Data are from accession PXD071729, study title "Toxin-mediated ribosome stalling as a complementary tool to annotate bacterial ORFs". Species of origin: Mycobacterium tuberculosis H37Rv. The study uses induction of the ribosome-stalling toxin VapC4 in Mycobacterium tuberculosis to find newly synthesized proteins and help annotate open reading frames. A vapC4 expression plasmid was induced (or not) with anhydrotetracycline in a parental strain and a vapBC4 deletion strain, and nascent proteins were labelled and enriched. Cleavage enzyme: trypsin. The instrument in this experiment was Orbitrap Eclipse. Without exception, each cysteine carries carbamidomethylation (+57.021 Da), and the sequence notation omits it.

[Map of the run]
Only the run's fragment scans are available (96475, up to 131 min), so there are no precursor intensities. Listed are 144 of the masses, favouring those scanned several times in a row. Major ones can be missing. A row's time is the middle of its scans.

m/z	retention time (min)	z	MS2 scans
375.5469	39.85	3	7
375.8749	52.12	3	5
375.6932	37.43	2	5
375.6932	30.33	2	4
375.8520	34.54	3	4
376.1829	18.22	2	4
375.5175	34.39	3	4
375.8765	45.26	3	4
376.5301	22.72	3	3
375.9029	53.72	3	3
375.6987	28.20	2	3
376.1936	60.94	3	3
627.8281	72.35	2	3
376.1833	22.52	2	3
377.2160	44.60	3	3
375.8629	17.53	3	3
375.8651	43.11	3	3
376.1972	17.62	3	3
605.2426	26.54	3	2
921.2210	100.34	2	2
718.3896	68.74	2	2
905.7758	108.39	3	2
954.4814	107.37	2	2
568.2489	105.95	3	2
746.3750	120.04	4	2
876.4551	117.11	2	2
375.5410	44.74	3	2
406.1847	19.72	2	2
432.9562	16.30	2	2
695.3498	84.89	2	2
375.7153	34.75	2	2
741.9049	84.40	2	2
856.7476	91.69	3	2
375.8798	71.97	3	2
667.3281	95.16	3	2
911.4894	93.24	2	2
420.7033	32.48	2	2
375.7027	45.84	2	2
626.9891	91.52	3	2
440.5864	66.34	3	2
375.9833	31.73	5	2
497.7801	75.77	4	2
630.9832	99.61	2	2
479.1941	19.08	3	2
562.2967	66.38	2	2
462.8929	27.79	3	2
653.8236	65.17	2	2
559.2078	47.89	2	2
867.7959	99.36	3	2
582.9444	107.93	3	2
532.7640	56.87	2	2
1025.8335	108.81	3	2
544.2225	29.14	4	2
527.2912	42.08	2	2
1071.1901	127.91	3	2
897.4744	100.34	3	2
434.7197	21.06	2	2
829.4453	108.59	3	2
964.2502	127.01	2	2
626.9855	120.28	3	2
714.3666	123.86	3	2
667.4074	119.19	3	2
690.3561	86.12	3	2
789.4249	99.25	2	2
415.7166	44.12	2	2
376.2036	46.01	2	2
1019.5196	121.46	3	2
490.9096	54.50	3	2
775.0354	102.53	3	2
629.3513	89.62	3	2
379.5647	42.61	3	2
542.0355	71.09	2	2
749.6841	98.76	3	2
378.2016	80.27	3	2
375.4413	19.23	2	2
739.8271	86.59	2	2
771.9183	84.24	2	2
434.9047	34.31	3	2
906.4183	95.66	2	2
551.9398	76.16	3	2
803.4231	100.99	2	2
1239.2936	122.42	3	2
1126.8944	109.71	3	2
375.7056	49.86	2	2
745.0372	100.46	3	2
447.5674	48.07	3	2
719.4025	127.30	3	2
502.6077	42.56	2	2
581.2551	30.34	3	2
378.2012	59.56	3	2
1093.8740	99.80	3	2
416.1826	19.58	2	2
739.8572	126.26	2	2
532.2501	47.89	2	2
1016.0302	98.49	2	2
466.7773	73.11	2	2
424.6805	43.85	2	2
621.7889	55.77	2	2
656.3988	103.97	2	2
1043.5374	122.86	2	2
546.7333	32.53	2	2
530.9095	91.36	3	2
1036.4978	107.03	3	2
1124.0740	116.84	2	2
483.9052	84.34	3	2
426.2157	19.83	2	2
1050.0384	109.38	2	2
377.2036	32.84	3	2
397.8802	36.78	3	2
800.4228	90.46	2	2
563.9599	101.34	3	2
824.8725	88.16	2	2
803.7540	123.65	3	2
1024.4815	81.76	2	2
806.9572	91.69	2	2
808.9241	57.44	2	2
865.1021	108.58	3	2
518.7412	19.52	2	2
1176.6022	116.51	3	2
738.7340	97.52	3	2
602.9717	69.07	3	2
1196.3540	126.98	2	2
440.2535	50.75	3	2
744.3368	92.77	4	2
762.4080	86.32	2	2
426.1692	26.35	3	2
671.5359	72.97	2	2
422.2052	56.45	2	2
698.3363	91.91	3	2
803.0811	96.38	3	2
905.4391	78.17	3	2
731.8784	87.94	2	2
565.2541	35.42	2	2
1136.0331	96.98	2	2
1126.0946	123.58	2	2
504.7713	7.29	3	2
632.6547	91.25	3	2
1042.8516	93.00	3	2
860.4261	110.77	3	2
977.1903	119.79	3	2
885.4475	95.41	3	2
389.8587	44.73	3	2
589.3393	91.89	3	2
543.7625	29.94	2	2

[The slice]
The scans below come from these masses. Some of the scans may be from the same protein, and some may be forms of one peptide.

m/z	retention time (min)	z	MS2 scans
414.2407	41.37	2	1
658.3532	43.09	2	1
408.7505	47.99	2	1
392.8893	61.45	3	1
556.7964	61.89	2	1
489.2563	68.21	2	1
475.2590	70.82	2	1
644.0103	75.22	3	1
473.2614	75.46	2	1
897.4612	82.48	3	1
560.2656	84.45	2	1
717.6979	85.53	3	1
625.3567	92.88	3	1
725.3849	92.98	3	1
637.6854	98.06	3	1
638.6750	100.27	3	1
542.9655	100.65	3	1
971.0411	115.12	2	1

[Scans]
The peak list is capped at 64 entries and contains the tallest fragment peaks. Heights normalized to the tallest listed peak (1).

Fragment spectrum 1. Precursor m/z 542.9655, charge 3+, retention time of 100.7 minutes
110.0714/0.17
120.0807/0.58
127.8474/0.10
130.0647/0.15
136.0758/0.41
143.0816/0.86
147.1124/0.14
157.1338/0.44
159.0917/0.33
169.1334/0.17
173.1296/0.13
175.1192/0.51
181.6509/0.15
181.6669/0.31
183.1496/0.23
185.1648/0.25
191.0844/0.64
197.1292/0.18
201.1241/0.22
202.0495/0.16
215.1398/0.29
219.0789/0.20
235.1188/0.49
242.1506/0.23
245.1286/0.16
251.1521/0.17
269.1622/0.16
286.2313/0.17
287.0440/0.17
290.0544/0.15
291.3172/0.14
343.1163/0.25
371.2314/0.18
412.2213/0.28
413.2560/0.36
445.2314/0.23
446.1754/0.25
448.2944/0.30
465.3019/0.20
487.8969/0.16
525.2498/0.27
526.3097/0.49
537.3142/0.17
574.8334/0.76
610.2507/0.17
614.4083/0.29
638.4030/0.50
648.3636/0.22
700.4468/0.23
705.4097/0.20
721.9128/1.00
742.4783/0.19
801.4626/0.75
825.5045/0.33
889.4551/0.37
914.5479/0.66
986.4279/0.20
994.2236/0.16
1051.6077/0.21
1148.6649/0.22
Candidate peptides: {"SMLFPHLYGPLPVR": "near certain, 99%"}
Fragment ions: 110.0714 -> Imm-H, 120.0807 -> Imm-F, 136.0758 -> Imm-Y, 175.1192 -> y1, 191.0844 -> a2, 219.0789 -> b2, 526.3097 -> y9^2+, 574.8334 -> y10^2+, 638.4030 -> y6, 648.3636 -> y11^2+, 801.4626 -> y7, 914.5479 -> y8, 1051.6077 -> y9, 1148.6649 -> y10

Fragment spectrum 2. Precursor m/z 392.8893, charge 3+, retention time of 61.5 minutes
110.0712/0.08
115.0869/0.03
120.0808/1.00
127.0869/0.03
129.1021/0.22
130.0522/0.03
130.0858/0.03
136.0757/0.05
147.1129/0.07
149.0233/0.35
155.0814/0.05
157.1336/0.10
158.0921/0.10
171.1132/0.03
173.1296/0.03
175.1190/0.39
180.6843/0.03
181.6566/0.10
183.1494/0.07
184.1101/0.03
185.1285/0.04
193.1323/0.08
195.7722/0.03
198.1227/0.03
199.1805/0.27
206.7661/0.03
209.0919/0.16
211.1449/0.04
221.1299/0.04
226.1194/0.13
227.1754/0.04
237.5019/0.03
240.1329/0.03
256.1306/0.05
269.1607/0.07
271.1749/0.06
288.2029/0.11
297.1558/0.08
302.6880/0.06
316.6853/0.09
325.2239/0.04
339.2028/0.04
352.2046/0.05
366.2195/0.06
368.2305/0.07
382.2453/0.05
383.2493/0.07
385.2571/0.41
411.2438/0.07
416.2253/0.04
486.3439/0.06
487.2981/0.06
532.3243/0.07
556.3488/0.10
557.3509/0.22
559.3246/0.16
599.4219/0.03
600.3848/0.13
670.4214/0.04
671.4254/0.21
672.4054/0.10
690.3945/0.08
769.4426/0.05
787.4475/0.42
Candidate peptides: {"FNKPGTFPLR": "near certain, 99%"}
Fragment ions: 120.0808 -> Imm-F, 127.0869 -> int(PG-CO), 155.0814 -> int(PG), 158.0921 -> y1-NH3, 175.1190 -> y1, 183.1494 -> int(PL-CO), 193.1323 -> y3^2+, 211.1449 -> int(PL), 256.1306 -> int(PGT), 271.1749 -> y2-NH3, 288.2029 -> y2, 368.2305 -> y3-NH3, 385.2571 -> y3, 532.3243 -> y4, 690.3945 -> y6, 769.4426 -> y7-H2O, 787.4475 -> y7

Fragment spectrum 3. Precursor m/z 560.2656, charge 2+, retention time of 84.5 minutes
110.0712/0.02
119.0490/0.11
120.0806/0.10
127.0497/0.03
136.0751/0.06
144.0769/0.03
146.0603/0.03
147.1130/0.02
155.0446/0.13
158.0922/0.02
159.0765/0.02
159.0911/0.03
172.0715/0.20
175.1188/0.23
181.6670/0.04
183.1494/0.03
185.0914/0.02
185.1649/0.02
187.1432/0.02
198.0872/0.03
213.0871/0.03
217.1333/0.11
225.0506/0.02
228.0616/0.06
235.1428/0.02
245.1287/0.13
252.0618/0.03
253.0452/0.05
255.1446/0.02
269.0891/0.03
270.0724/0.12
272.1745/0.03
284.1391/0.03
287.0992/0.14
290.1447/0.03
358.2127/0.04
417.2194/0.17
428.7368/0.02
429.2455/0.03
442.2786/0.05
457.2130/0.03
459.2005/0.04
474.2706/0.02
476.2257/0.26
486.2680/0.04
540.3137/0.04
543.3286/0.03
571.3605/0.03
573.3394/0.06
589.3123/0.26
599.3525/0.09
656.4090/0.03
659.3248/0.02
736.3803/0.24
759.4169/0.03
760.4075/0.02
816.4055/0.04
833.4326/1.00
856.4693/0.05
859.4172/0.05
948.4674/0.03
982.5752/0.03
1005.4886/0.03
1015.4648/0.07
Candidate peptides: {"NGDPFIWDR": "near certain, 99%"}
Fragment ions: 120.0806 -> Imm-F, 144.0769 -> a2, 155.0446 -> b2-NH3, 158.0922 -> y1-NH3, 159.0911 -> Imm-W, 172.0715 -> b2, 175.1188 -> y1, 185.0914 -> int(DP-CO), 213.0871 -> int(DP), 217.1333 -> int(PF-CO), 245.1287 -> int(PF), 269.0891 -> b3-H2O, 270.0724 -> b3-NH3, 287.0992 -> b3, 290.1447 -> y2, 358.2127 -> int(PFI), 417.2194 -> y6^2+, 459.2005 -> y3-NH3, 476.2257 -> y3, 589.3123 -> y4, 659.3248 -> int(PFIWD), 736.3803 -> y5, 816.4055 -> y6-NH3, 833.4326 -> y6, 948.4674 -> y7, 1005.4886 -> y8

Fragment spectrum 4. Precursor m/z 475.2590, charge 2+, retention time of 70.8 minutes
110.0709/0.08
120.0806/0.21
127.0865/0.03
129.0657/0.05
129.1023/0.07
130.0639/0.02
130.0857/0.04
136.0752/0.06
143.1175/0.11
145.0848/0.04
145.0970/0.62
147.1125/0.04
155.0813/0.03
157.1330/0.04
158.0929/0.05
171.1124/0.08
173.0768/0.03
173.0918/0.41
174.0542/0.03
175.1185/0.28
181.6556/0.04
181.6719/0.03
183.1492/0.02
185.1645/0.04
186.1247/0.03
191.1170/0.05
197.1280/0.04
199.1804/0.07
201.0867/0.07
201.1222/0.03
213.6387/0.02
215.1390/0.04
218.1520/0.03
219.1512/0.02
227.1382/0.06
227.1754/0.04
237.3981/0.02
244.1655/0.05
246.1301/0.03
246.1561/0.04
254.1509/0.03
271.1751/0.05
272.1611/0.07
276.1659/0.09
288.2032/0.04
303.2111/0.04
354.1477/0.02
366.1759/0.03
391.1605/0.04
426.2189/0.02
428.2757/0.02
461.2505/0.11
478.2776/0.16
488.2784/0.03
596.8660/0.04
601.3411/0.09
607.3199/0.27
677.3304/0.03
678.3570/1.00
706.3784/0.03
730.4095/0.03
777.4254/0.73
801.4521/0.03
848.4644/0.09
Candidate peptides: {"TAVAEW[+3.9949]LR": "very likely, 90%"}
Fragment ions: 143.1175 -> int(AV-CO), 145.0970 -> a2, 155.0813 -> b2-H2O, 158.0929 -> y1-NH3, 171.1124 -> int(AV), 173.0918 -> b2, 175.1185 -> y1, 201.0867 -> int(AE), 244.1655 -> a3, 254.1509 -> b3-H2O, 271.1751 -> y2-NH3, 272.1611 -> b3, 288.2032 -> y2, 391.1605 -> int(AEW[+3.9949]), 461.2505 -> y3-NH3, 478.2776 -> y3, 607.3199 -> y4, 678.3570 -> y5, 777.4254 -> y6, 848.4644 -> y7

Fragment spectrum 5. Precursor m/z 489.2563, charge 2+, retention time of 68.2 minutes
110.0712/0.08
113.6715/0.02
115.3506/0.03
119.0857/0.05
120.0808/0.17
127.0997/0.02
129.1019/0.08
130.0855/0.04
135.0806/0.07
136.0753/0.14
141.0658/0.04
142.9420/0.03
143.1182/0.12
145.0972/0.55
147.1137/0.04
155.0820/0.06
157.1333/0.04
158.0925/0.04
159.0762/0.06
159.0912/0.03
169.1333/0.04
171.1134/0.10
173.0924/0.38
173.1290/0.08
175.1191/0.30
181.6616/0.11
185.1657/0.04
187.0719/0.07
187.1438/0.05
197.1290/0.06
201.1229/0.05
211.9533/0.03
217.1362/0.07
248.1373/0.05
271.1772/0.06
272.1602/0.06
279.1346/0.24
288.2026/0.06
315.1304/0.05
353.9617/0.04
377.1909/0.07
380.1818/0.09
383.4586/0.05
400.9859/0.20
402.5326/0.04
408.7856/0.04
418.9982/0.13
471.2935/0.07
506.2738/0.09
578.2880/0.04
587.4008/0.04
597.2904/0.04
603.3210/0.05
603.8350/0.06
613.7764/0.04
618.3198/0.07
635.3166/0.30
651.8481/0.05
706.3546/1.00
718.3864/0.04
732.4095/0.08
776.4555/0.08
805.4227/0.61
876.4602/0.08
Compared with scan 4, this peptide measures about 27.99 Da heavier. Recurring here: that scan's b2, b3, y1 and y2. Moved by the same mass: that scan's y3 to 506.2738, y4 to 635.3166, y5 to 706.3546, y6 to 805.4227, y7 to 876.4602.
Candidate peptides: {"TAVAEW[+31.9898]LR": "very likely, 90%"}
Fragment ions: 143.1182 -> int(AV-CO), 145.0972 -> a2, 155.0820 -> b2-H2O, 158.0925 -> y1-NH3, 159.0912 -> Imm-W, 171.1134 -> int(AV), 173.0924 -> b2, 175.1191 -> y1, 271.1772 -> y2-NH3, 272.1602 -> b3, 288.2026 -> y2, 506.2738 -> y3, 635.3166 -> y4, 706.3546 -> y5, 805.4227 -> y6, 876.4602 -> y7

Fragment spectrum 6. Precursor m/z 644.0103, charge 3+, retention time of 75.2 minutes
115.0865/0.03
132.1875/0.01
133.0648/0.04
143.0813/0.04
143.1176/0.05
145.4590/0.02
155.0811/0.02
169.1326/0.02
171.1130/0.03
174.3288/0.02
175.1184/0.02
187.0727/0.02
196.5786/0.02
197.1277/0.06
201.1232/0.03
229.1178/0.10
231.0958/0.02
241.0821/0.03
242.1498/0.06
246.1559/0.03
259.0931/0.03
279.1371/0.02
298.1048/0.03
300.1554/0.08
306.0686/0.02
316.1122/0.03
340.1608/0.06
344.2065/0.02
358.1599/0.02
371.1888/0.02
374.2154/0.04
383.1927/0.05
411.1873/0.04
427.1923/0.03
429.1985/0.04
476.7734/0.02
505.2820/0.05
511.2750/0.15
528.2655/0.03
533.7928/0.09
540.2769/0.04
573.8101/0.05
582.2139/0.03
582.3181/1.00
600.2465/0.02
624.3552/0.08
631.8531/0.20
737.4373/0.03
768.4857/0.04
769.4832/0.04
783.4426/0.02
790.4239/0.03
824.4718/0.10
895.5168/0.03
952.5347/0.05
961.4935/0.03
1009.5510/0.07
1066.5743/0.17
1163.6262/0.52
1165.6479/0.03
Candidate peptides: none found

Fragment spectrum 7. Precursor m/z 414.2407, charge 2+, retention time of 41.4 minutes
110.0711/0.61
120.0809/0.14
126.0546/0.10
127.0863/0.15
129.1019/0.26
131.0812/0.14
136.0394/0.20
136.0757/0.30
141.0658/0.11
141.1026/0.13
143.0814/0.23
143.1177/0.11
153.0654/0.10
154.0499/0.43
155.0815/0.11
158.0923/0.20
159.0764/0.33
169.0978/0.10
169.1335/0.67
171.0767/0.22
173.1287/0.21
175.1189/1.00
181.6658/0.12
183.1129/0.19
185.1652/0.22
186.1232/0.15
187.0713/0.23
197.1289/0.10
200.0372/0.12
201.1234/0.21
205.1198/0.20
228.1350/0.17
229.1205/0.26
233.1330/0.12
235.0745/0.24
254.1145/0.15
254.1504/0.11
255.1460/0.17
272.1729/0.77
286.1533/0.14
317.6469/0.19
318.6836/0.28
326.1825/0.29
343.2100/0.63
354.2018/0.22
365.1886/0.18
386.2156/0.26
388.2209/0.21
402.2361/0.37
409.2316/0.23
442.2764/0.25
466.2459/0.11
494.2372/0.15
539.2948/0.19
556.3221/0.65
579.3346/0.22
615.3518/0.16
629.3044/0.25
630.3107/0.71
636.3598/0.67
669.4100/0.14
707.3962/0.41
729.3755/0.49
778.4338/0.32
Candidate peptides: {"ASLNVPAR": "near certain, 99%"}
Fragment ions: 131.0812 -> a2, 141.0658 -> b2-H2O, 158.0923 -> y1-NH3, 159.0764 -> b2, 175.1189 -> y1, 254.1504 -> b3-H2O, 326.1825 -> y3-NH3, 343.2100 -> y3, 442.2764 -> y4, 539.2948 -> y5-NH3, 556.3221 -> y5, 669.4100 -> y6
Probably mixed in: SM[+15.9949]IDAAGGLHPR [z=3] - 235.0745 -> b2, 272.1729 -> y2, 409.2316 -> y3, 579.3346 -> y5, 636.3598 -> y6, 707.3962 -> y7, 778.4338 -> y8

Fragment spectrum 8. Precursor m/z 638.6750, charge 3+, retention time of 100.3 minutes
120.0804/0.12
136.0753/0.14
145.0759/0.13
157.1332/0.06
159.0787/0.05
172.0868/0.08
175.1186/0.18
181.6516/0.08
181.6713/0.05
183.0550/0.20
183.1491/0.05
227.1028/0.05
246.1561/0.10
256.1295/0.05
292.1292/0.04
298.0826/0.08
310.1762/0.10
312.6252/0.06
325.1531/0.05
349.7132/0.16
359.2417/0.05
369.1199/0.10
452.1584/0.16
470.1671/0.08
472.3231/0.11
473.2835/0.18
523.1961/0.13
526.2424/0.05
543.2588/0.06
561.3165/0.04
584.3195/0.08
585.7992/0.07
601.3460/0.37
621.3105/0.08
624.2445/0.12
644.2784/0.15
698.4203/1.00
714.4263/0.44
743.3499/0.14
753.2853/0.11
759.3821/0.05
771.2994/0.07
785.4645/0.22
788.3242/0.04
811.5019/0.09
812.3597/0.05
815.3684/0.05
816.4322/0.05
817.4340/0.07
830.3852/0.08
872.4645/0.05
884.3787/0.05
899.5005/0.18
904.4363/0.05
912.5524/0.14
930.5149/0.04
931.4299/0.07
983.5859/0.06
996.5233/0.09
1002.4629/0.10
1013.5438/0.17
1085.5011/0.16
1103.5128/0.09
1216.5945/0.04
Candidate peptides: {"ERGWDVSTATLPELLAR": "near certain, 99%"}
Fragment ions: 172.0868 -> b3^2+, 175.1186 -> y1, 246.1561 -> y2, 349.7132 -> y6^2+, 359.2417 -> y3, 472.3231 -> y4, 543.2588 -> b10-H2O^2+, 644.2784 -> b5, 698.4203 -> y6, 743.3499 -> b6, 811.5019 -> y7, 812.3597 -> b7-H2O, 830.3852 -> b7, 912.5524 -> y8, 931.4299 -> b8, 983.5859 -> y9, 1002.4629 -> b9, 1085.5011 -> b10-H2O, 1103.5128 -> b10, 1216.5945 -> b11

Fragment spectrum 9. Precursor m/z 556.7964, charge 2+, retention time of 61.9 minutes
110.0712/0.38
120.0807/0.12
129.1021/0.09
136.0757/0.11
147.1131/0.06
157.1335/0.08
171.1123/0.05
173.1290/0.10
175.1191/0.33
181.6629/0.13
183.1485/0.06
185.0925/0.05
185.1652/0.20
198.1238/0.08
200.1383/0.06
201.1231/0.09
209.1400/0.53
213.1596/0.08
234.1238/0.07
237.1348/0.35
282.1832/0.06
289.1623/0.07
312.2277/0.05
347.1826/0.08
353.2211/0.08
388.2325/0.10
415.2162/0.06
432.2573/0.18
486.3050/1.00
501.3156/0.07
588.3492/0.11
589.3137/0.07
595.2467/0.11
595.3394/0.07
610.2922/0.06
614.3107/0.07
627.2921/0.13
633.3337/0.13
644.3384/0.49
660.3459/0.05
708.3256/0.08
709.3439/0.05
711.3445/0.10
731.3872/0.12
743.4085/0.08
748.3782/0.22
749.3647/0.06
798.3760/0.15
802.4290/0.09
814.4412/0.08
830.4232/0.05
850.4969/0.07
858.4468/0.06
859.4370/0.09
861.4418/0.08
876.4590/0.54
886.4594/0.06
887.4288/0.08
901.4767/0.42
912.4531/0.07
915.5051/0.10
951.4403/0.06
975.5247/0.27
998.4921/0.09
Candidate peptides: {"HVQFDPLTR": "near certain, 98%"}
Fragment ions: 110.0712 -> Imm-H, 120.0807 -> Imm-F, 175.1191 -> y1, 209.1400 -> a2, 237.1348 -> b2, 347.1826 -> b3-H2O, 486.3050 -> y4, 627.2921 -> b5, 858.4468 -> y7-H2O, 859.4370 -> y7-NH3, 876.4590 -> y7, 975.5247 -> y8
Probably mixed in: VLSAVPDSGLR [z=2] - 213.1596 -> b2, 432.2573 -> y4, 644.3384 -> y6, 743.4085 -> y7, 814.4412 -> y8, 901.4767 -> y9

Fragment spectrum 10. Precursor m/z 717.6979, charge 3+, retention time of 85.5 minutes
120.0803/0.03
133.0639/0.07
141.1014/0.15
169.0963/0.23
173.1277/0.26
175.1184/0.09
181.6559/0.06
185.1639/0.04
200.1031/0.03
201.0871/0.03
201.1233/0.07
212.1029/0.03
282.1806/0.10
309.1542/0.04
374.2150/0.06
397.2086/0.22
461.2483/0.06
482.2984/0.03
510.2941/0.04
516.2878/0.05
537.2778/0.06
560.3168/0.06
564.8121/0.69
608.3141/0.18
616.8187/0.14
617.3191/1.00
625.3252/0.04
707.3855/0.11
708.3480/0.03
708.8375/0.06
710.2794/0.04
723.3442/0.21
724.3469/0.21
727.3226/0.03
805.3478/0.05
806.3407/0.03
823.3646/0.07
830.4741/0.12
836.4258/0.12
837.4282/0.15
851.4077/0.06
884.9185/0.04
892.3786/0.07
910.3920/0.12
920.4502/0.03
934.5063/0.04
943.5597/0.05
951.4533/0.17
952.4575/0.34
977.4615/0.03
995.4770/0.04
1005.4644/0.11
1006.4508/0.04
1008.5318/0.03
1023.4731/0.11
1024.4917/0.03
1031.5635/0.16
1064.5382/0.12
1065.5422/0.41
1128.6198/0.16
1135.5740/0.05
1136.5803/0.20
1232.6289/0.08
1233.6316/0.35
Candidate peptides: {"SIPHSGEDSIPPNLFVSAQR": "near certain, 99%"}
Fragment ions: 120.0803 -> Imm-F, 173.1277 -> a2, 175.1184 -> y1, 201.1233 -> b2, 309.1542 -> int(PPN), 374.2150 -> y3, 461.2483 -> y4, 516.2878 -> y9^2+, 560.3168 -> y5, 564.8121 -> y10^2+, 707.3855 -> y6, 805.3478 -> b8-H2O, 823.3646 -> b8, 892.3786 -> b9-H2O, 910.3920 -> b9, 934.5063 -> y8, 995.4770 -> a10, 1005.4644 -> b10-H2O, 1023.4731 -> b10, 1031.5635 -> y9, 1128.6198 -> y10
Probably mixed in: TVPALDIDAYAQR [z=2] - 482.2984 -> b5, 537.2778 -> y4, 608.3141 -> y5, 723.3442 -> y6, 836.4258 -> y7, 951.4533 -> y8, 1064.5382 -> y9, 1135.5740 -> y10, 1232.6289 -> y11

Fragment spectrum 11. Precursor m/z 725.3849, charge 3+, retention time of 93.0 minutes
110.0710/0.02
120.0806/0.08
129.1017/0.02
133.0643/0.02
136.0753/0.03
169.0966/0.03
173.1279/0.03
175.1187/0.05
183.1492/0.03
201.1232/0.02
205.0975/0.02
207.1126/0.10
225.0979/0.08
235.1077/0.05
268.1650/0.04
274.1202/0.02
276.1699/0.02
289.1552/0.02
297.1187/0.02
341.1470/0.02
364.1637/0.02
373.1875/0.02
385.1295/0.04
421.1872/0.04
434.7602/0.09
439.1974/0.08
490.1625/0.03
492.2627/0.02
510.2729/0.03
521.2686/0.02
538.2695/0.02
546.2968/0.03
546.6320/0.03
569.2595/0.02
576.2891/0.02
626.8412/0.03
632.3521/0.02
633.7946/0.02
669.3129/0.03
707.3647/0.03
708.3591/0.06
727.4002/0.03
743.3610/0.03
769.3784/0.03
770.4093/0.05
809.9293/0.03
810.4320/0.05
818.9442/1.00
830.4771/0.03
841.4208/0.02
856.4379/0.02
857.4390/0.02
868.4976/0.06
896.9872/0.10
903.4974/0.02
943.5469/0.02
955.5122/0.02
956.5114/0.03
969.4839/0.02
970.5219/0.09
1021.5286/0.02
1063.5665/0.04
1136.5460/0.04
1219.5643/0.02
Candidate peptides: {"SFFGVPSSITAPDGRPVNAVR": "very likely, 90%"}
Fragment ions: 120.0806 -> Imm-F, 169.0966 -> int(AP), 173.1279 -> int(SI-CO), 175.1187 -> y1, 201.1232 -> int(SI), 205.0975 -> int(FG), 207.1126 -> a2, 235.1077 -> b2, 341.1470 -> int(APDG), 364.1637 -> b3-H2O, 421.1872 -> b4-H2O, 434.7602 -> y8^2+, 439.1974 -> b4, 510.2729 -> a5, 538.2695 -> b5, 626.8412 -> y12^2+, 770.4093 -> y15^2+, 809.9293 -> y16-H2O^2+, 810.4320 -> y16-NH3^2+, 818.9442 -> y16^2+, 896.9872 -> y18^2+, 970.5219 -> y19^2+, 1063.5665 -> y10-NH3

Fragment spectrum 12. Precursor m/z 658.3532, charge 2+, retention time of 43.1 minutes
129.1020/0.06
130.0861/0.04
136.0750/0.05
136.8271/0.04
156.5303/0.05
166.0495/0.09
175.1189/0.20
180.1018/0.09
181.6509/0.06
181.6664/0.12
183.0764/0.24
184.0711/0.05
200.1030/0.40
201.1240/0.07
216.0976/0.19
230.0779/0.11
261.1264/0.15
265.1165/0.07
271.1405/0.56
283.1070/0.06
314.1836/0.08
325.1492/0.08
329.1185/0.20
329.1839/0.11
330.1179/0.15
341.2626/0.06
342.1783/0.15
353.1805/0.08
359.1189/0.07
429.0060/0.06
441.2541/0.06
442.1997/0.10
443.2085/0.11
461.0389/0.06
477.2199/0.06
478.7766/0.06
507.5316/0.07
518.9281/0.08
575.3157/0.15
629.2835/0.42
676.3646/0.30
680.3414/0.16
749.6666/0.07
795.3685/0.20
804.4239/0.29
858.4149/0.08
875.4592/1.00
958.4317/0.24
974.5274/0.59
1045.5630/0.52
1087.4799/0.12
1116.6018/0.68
Candidate peptides: {"AQAAVAQTGLTER": "near certain, 99%"}
Fragment ions: 175.1189 -> y1, 183.0764 -> b2-NH3, 200.1030 -> b2, 271.1405 -> b3, 314.1836 -> a4, 325.1492 -> b4-NH3, 342.1783 -> b4, 575.3157 -> y5, 676.3646 -> y6, 804.4239 -> y7, 875.4592 -> y8, 974.5274 -> y9, 1045.5630 -> y10, 1116.6018 -> y11
Probably mixed in: NDEYDNEVYR [z=2] - 230.0779 -> b2, 359.1189 -> b3, 680.3414 -> y5, 795.3685 -> y6, 958.4317 -> y7

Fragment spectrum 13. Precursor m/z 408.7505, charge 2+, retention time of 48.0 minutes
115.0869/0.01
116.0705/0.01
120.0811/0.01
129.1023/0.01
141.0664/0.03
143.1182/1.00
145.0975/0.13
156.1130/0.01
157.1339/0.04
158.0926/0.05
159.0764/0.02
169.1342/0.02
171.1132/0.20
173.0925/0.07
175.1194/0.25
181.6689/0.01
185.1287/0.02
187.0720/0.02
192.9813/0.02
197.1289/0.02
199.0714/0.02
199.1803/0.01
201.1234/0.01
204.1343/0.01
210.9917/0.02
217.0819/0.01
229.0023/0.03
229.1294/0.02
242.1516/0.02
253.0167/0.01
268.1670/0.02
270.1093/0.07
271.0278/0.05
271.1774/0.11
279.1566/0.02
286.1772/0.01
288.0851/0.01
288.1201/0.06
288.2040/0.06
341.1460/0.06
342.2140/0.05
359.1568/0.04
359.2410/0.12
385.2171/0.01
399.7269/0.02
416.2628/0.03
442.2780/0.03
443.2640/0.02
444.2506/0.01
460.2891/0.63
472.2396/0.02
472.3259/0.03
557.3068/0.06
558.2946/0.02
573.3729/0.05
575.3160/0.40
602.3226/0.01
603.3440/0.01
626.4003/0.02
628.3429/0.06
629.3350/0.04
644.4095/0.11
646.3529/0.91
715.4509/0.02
Candidate peptides: {"TAATLLAR": "near certain, 98%"}
Fragment ions: 145.0975 -> a2, 158.0926 -> y1-NH3, 173.0925 -> b2, 175.1194 -> y1, 229.1294 -> y2-NH3, 342.2140 -> y3-NH3, 359.2410 -> y3, 472.3259 -> y4, 573.3729 -> y5, 626.4003 -> y6-H2O, 644.4095 -> y6, 715.4509 -> y7

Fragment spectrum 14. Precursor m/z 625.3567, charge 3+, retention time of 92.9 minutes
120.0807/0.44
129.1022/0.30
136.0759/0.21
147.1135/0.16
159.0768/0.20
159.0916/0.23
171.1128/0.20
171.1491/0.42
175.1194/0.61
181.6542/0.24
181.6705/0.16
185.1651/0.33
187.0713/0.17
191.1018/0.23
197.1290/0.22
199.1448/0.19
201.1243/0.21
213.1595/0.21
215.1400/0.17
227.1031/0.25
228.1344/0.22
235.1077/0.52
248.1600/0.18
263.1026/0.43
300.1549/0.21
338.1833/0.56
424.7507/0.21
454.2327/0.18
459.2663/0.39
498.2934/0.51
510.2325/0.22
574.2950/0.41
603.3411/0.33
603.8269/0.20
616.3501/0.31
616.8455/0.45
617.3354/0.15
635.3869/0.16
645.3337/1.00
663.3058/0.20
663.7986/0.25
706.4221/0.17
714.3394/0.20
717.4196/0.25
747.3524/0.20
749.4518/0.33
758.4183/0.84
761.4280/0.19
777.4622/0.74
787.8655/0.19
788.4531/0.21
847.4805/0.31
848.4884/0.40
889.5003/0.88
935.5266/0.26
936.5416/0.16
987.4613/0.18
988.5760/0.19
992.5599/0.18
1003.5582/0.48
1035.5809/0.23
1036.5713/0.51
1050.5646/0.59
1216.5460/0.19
Candidate peptides: {"ITALHVAAPEILADNGIR": "near certain, 99%"}
Fragment ions: 175.1194 -> y1, 197.1290 -> b2-H2O, 215.1400 -> b2, 300.1549 -> int(LAD), 459.2663 -> y4, 574.2950 -> y5, 635.3869 -> b6, 645.3337 -> y6, 706.4221 -> b7, 758.4183 -> y7, 777.4622 -> b8, 1003.5582 -> b10

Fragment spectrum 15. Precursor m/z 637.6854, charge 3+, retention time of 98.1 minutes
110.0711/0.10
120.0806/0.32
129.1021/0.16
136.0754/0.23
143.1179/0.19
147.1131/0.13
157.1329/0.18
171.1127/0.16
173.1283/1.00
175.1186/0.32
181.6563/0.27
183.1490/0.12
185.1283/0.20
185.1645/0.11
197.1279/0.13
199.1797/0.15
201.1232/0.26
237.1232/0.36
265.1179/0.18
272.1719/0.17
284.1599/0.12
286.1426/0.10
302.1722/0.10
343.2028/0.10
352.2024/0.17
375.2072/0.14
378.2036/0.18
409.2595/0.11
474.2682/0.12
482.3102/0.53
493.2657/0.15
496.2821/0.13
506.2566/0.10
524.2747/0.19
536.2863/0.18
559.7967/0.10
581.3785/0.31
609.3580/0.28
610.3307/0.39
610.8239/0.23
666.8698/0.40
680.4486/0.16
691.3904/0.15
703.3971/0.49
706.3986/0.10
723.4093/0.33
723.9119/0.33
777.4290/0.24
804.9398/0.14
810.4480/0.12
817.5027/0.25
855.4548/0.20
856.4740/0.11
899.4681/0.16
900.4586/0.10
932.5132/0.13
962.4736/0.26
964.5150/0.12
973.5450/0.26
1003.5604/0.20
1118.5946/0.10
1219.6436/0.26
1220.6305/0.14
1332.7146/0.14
Candidate peptides: {"SITYLLTDGEHVVPIPR as its M+1 isotope": "near certain, 99%"}
Fragment ions: 110.0711 -> Imm-H, 136.0754 -> Imm-Y, 173.1283 -> a2, 175.1186 -> y1, 197.1279 -> int(VP), 201.1232 -> b2, 237.1232 -> int(TY-CO), 265.1179 -> int(TY), 272.1719 -> y2, 284.1599 -> b3-H2O, 302.1722 -> b3, 378.2036 -> int(ITY), 409.2595 -> y7^2+, 482.3102 -> y4, 559.7967 -> y10^2+, 581.3785 -> y5, 610.3307 -> y11^2+, 666.8698 -> y12^2+, 680.4486 -> y6, 691.3904 -> b6, 723.4093 -> y13^2+, 723.9119 -> y13^2+ isotope, 804.9398 -> y14^2+, 817.5027 -> y7, 855.4548 -> y15^2+, 964.5150 -> b9, 1003.5604 -> y9, 1118.5946 -> y10, 1219.6436 -> y11, 1332.7146 -> y12

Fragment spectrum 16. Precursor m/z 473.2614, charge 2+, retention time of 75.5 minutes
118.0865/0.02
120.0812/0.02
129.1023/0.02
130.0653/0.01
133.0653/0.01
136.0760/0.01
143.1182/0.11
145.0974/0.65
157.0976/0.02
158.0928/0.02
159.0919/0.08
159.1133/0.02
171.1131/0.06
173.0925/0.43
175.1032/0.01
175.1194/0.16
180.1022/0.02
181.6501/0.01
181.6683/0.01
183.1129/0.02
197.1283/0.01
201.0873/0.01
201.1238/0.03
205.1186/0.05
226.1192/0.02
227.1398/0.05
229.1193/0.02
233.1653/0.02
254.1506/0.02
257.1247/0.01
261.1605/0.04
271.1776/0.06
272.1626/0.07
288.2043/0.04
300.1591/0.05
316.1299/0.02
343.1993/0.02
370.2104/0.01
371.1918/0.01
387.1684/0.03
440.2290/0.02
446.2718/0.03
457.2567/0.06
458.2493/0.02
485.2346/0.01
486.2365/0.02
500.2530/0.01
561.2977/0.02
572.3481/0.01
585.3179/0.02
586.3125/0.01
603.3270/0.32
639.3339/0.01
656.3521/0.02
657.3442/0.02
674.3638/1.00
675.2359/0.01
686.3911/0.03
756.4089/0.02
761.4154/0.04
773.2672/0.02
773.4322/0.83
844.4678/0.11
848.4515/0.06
Against scan 4, the neutral mass is about 4.00 Da lighter. Shared peaks include that scan's b2, b3, y1 and y2. Shifted by that mass: that scan's y4 to 603.3270, y5 to 674.3638, y6 to 773.4322, y7 to 844.4678.
Candidate peptides: {"TAVAEWLR": "near certain, 99%"}
Fragment ions: 143.1182 -> int(AV-CO), 145.0974 -> a2, 158.0928 -> y1-NH3, 159.0919 -> Imm-W, 171.1131 -> int(AV), 173.0925 -> b2, 175.1194 -> y1, 201.0873 -> int(AE), 254.1506 -> b3-H2O, 271.1776 -> y2-NH3, 272.1626 -> b3, 288.2043 -> y2, 316.1299 -> int(EW), 343.1993 -> b4, 371.1918 -> int(AVAE), 387.1684 -> int(AEW), 457.2567 -> y3-NH3, 486.2365 -> int(VAEW), 500.2530 -> int(AEWL), 585.3179 -> y4-H2O, 603.3270 -> y4, 656.3521 -> y5-H2O, 674.3638 -> y5, 756.4089 -> y6-NH3, 773.4322 -> y6, 844.4678 -> y7

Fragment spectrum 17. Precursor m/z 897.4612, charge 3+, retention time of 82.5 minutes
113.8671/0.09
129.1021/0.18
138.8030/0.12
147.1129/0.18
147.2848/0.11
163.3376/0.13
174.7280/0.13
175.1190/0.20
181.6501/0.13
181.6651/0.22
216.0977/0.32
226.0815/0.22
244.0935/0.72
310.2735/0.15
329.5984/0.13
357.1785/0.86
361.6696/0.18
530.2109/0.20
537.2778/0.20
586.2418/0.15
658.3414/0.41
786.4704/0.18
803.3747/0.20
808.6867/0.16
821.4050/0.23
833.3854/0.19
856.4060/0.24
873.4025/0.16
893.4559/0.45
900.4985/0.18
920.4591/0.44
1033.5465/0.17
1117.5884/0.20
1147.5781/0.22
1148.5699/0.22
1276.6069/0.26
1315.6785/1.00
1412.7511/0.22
Candidate peptides: {"NEIVAAGHTPSAQVPTTDDLNVAIEK": "very likely, 90%"}
Fragment ions: 129.1021 -> y1-H2O, 147.1129 -> y1, 216.0977 -> a2, 226.0815 -> b2-H2O, 244.0935 -> b2, 357.1785 -> b3, 530.2109 -> int(PTTDD), 658.3414 -> y12^2+, 786.4704 -> y7, 893.4559 -> b9, 1117.5884 -> y10, 1148.5699 -> b12, 1315.6785 -> y12

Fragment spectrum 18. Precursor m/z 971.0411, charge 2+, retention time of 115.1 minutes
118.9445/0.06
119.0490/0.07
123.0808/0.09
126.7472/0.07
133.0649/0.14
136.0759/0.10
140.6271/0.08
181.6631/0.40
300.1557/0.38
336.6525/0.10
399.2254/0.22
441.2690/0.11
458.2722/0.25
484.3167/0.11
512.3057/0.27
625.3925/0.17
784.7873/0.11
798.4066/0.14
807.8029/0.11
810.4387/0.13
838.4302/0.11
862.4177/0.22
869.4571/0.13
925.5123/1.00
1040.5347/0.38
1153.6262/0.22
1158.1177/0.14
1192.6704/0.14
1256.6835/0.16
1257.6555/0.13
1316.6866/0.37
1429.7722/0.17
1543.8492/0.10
Candidate peptides: {"ADLVLLYIDPAALDSPVR": "very likely, 90%"}
Fragment ions: 136.0759 -> Imm-Y, 300.1557 -> b3, 399.2254 -> b4, 441.2690 -> int(DLVL), 458.2722 -> y4, 484.3167 -> a5, 512.3057 -> b5, 625.3925 -> b6, 925.5123 -> y9, 1040.5347 -> y10, 1153.6262 -> y11, 1316.6866 -> y12, 1429.7722 -> y13

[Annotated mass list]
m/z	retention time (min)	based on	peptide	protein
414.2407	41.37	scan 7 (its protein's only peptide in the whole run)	ASLNVPAR	Probable short-chain dehydrogenase/reductase (O53324) (rests on one peptide)
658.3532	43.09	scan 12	AQAAVAQTGLTER	Possible transferase (O69696)
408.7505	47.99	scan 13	TAATLLAR	Rv2090 (or a close relative)
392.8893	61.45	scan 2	FNKPGTFPLR	Possible transferase (O69696)
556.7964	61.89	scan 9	HVQFDPLTR	Possible transferase (O69696)
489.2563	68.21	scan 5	TAVAEW[+31.9898]LR	Rv3767c
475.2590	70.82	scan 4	TAVAEW[+3.9949]LR	Rv3767c
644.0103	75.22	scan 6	unassigned	-
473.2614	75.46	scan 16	TAVAEWLR	Rv3767c
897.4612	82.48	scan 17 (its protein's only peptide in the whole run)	NEIVAAGHTPSAQVPTTDDLNVAIEK	Rv0028 (rests on one peptide)
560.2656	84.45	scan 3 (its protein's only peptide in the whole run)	NGDPFIWDR	Probable conserved transmembrane protein (I6Y4F1) (rests on one peptide)
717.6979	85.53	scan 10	SIPHSGEDSIPPNLFVSAQR	Rv3767c
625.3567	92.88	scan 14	ITALHVAAPEILADNGIR	Possible transferase (O69696)
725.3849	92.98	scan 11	SFFGVPSSITAPDGRPVNAVR	Rv2090 (or a close relative)
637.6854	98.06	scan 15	SITYLLTDGEHVVPIPR as its M+1 isotope	Possible transferase (O69696)
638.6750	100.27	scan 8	ERGWDVSTATLPELLAR	Rv3767c
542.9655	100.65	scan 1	SMLFPHLYGPLPVR	Glutathione S-transferase domain-containing protein (O07206)
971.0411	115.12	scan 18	ADLVLLYIDPAALDSPVR	Glutathione S-transferase domain-containing protein (O07206)

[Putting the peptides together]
- Scans 1 and 18: 2 peptides of Glutathione S-transferase domain-containing protein (Rv2705c, O07206). These scans cover residues 58-75 and 86-99 of its 129 residues.
- Scans 2, 9, 12, 14 and 15: 5 peptides of Possible transferase (Rv3729, O69696). These scans cover residues 57-66, 281-289, 324-340, 600-612 and 729-746 of its 776 residues.
- Scans 4, 5, 8, 10 and 16: 3 peptides of Putative S-adenosyl-L-methionine-dependent methyltransferase Rv3767c (Rv3767c, P9WFH5). These scans cover residues 264-288 and 292-311 of its 314 residues.
- Scans 11 and 13: 2 peptides of 5'-3' exonuclease (Rv2090, P9WNU3). These scans cover residues 17-37 and 219-226 of its 318 residues. Each could also come from a close relative.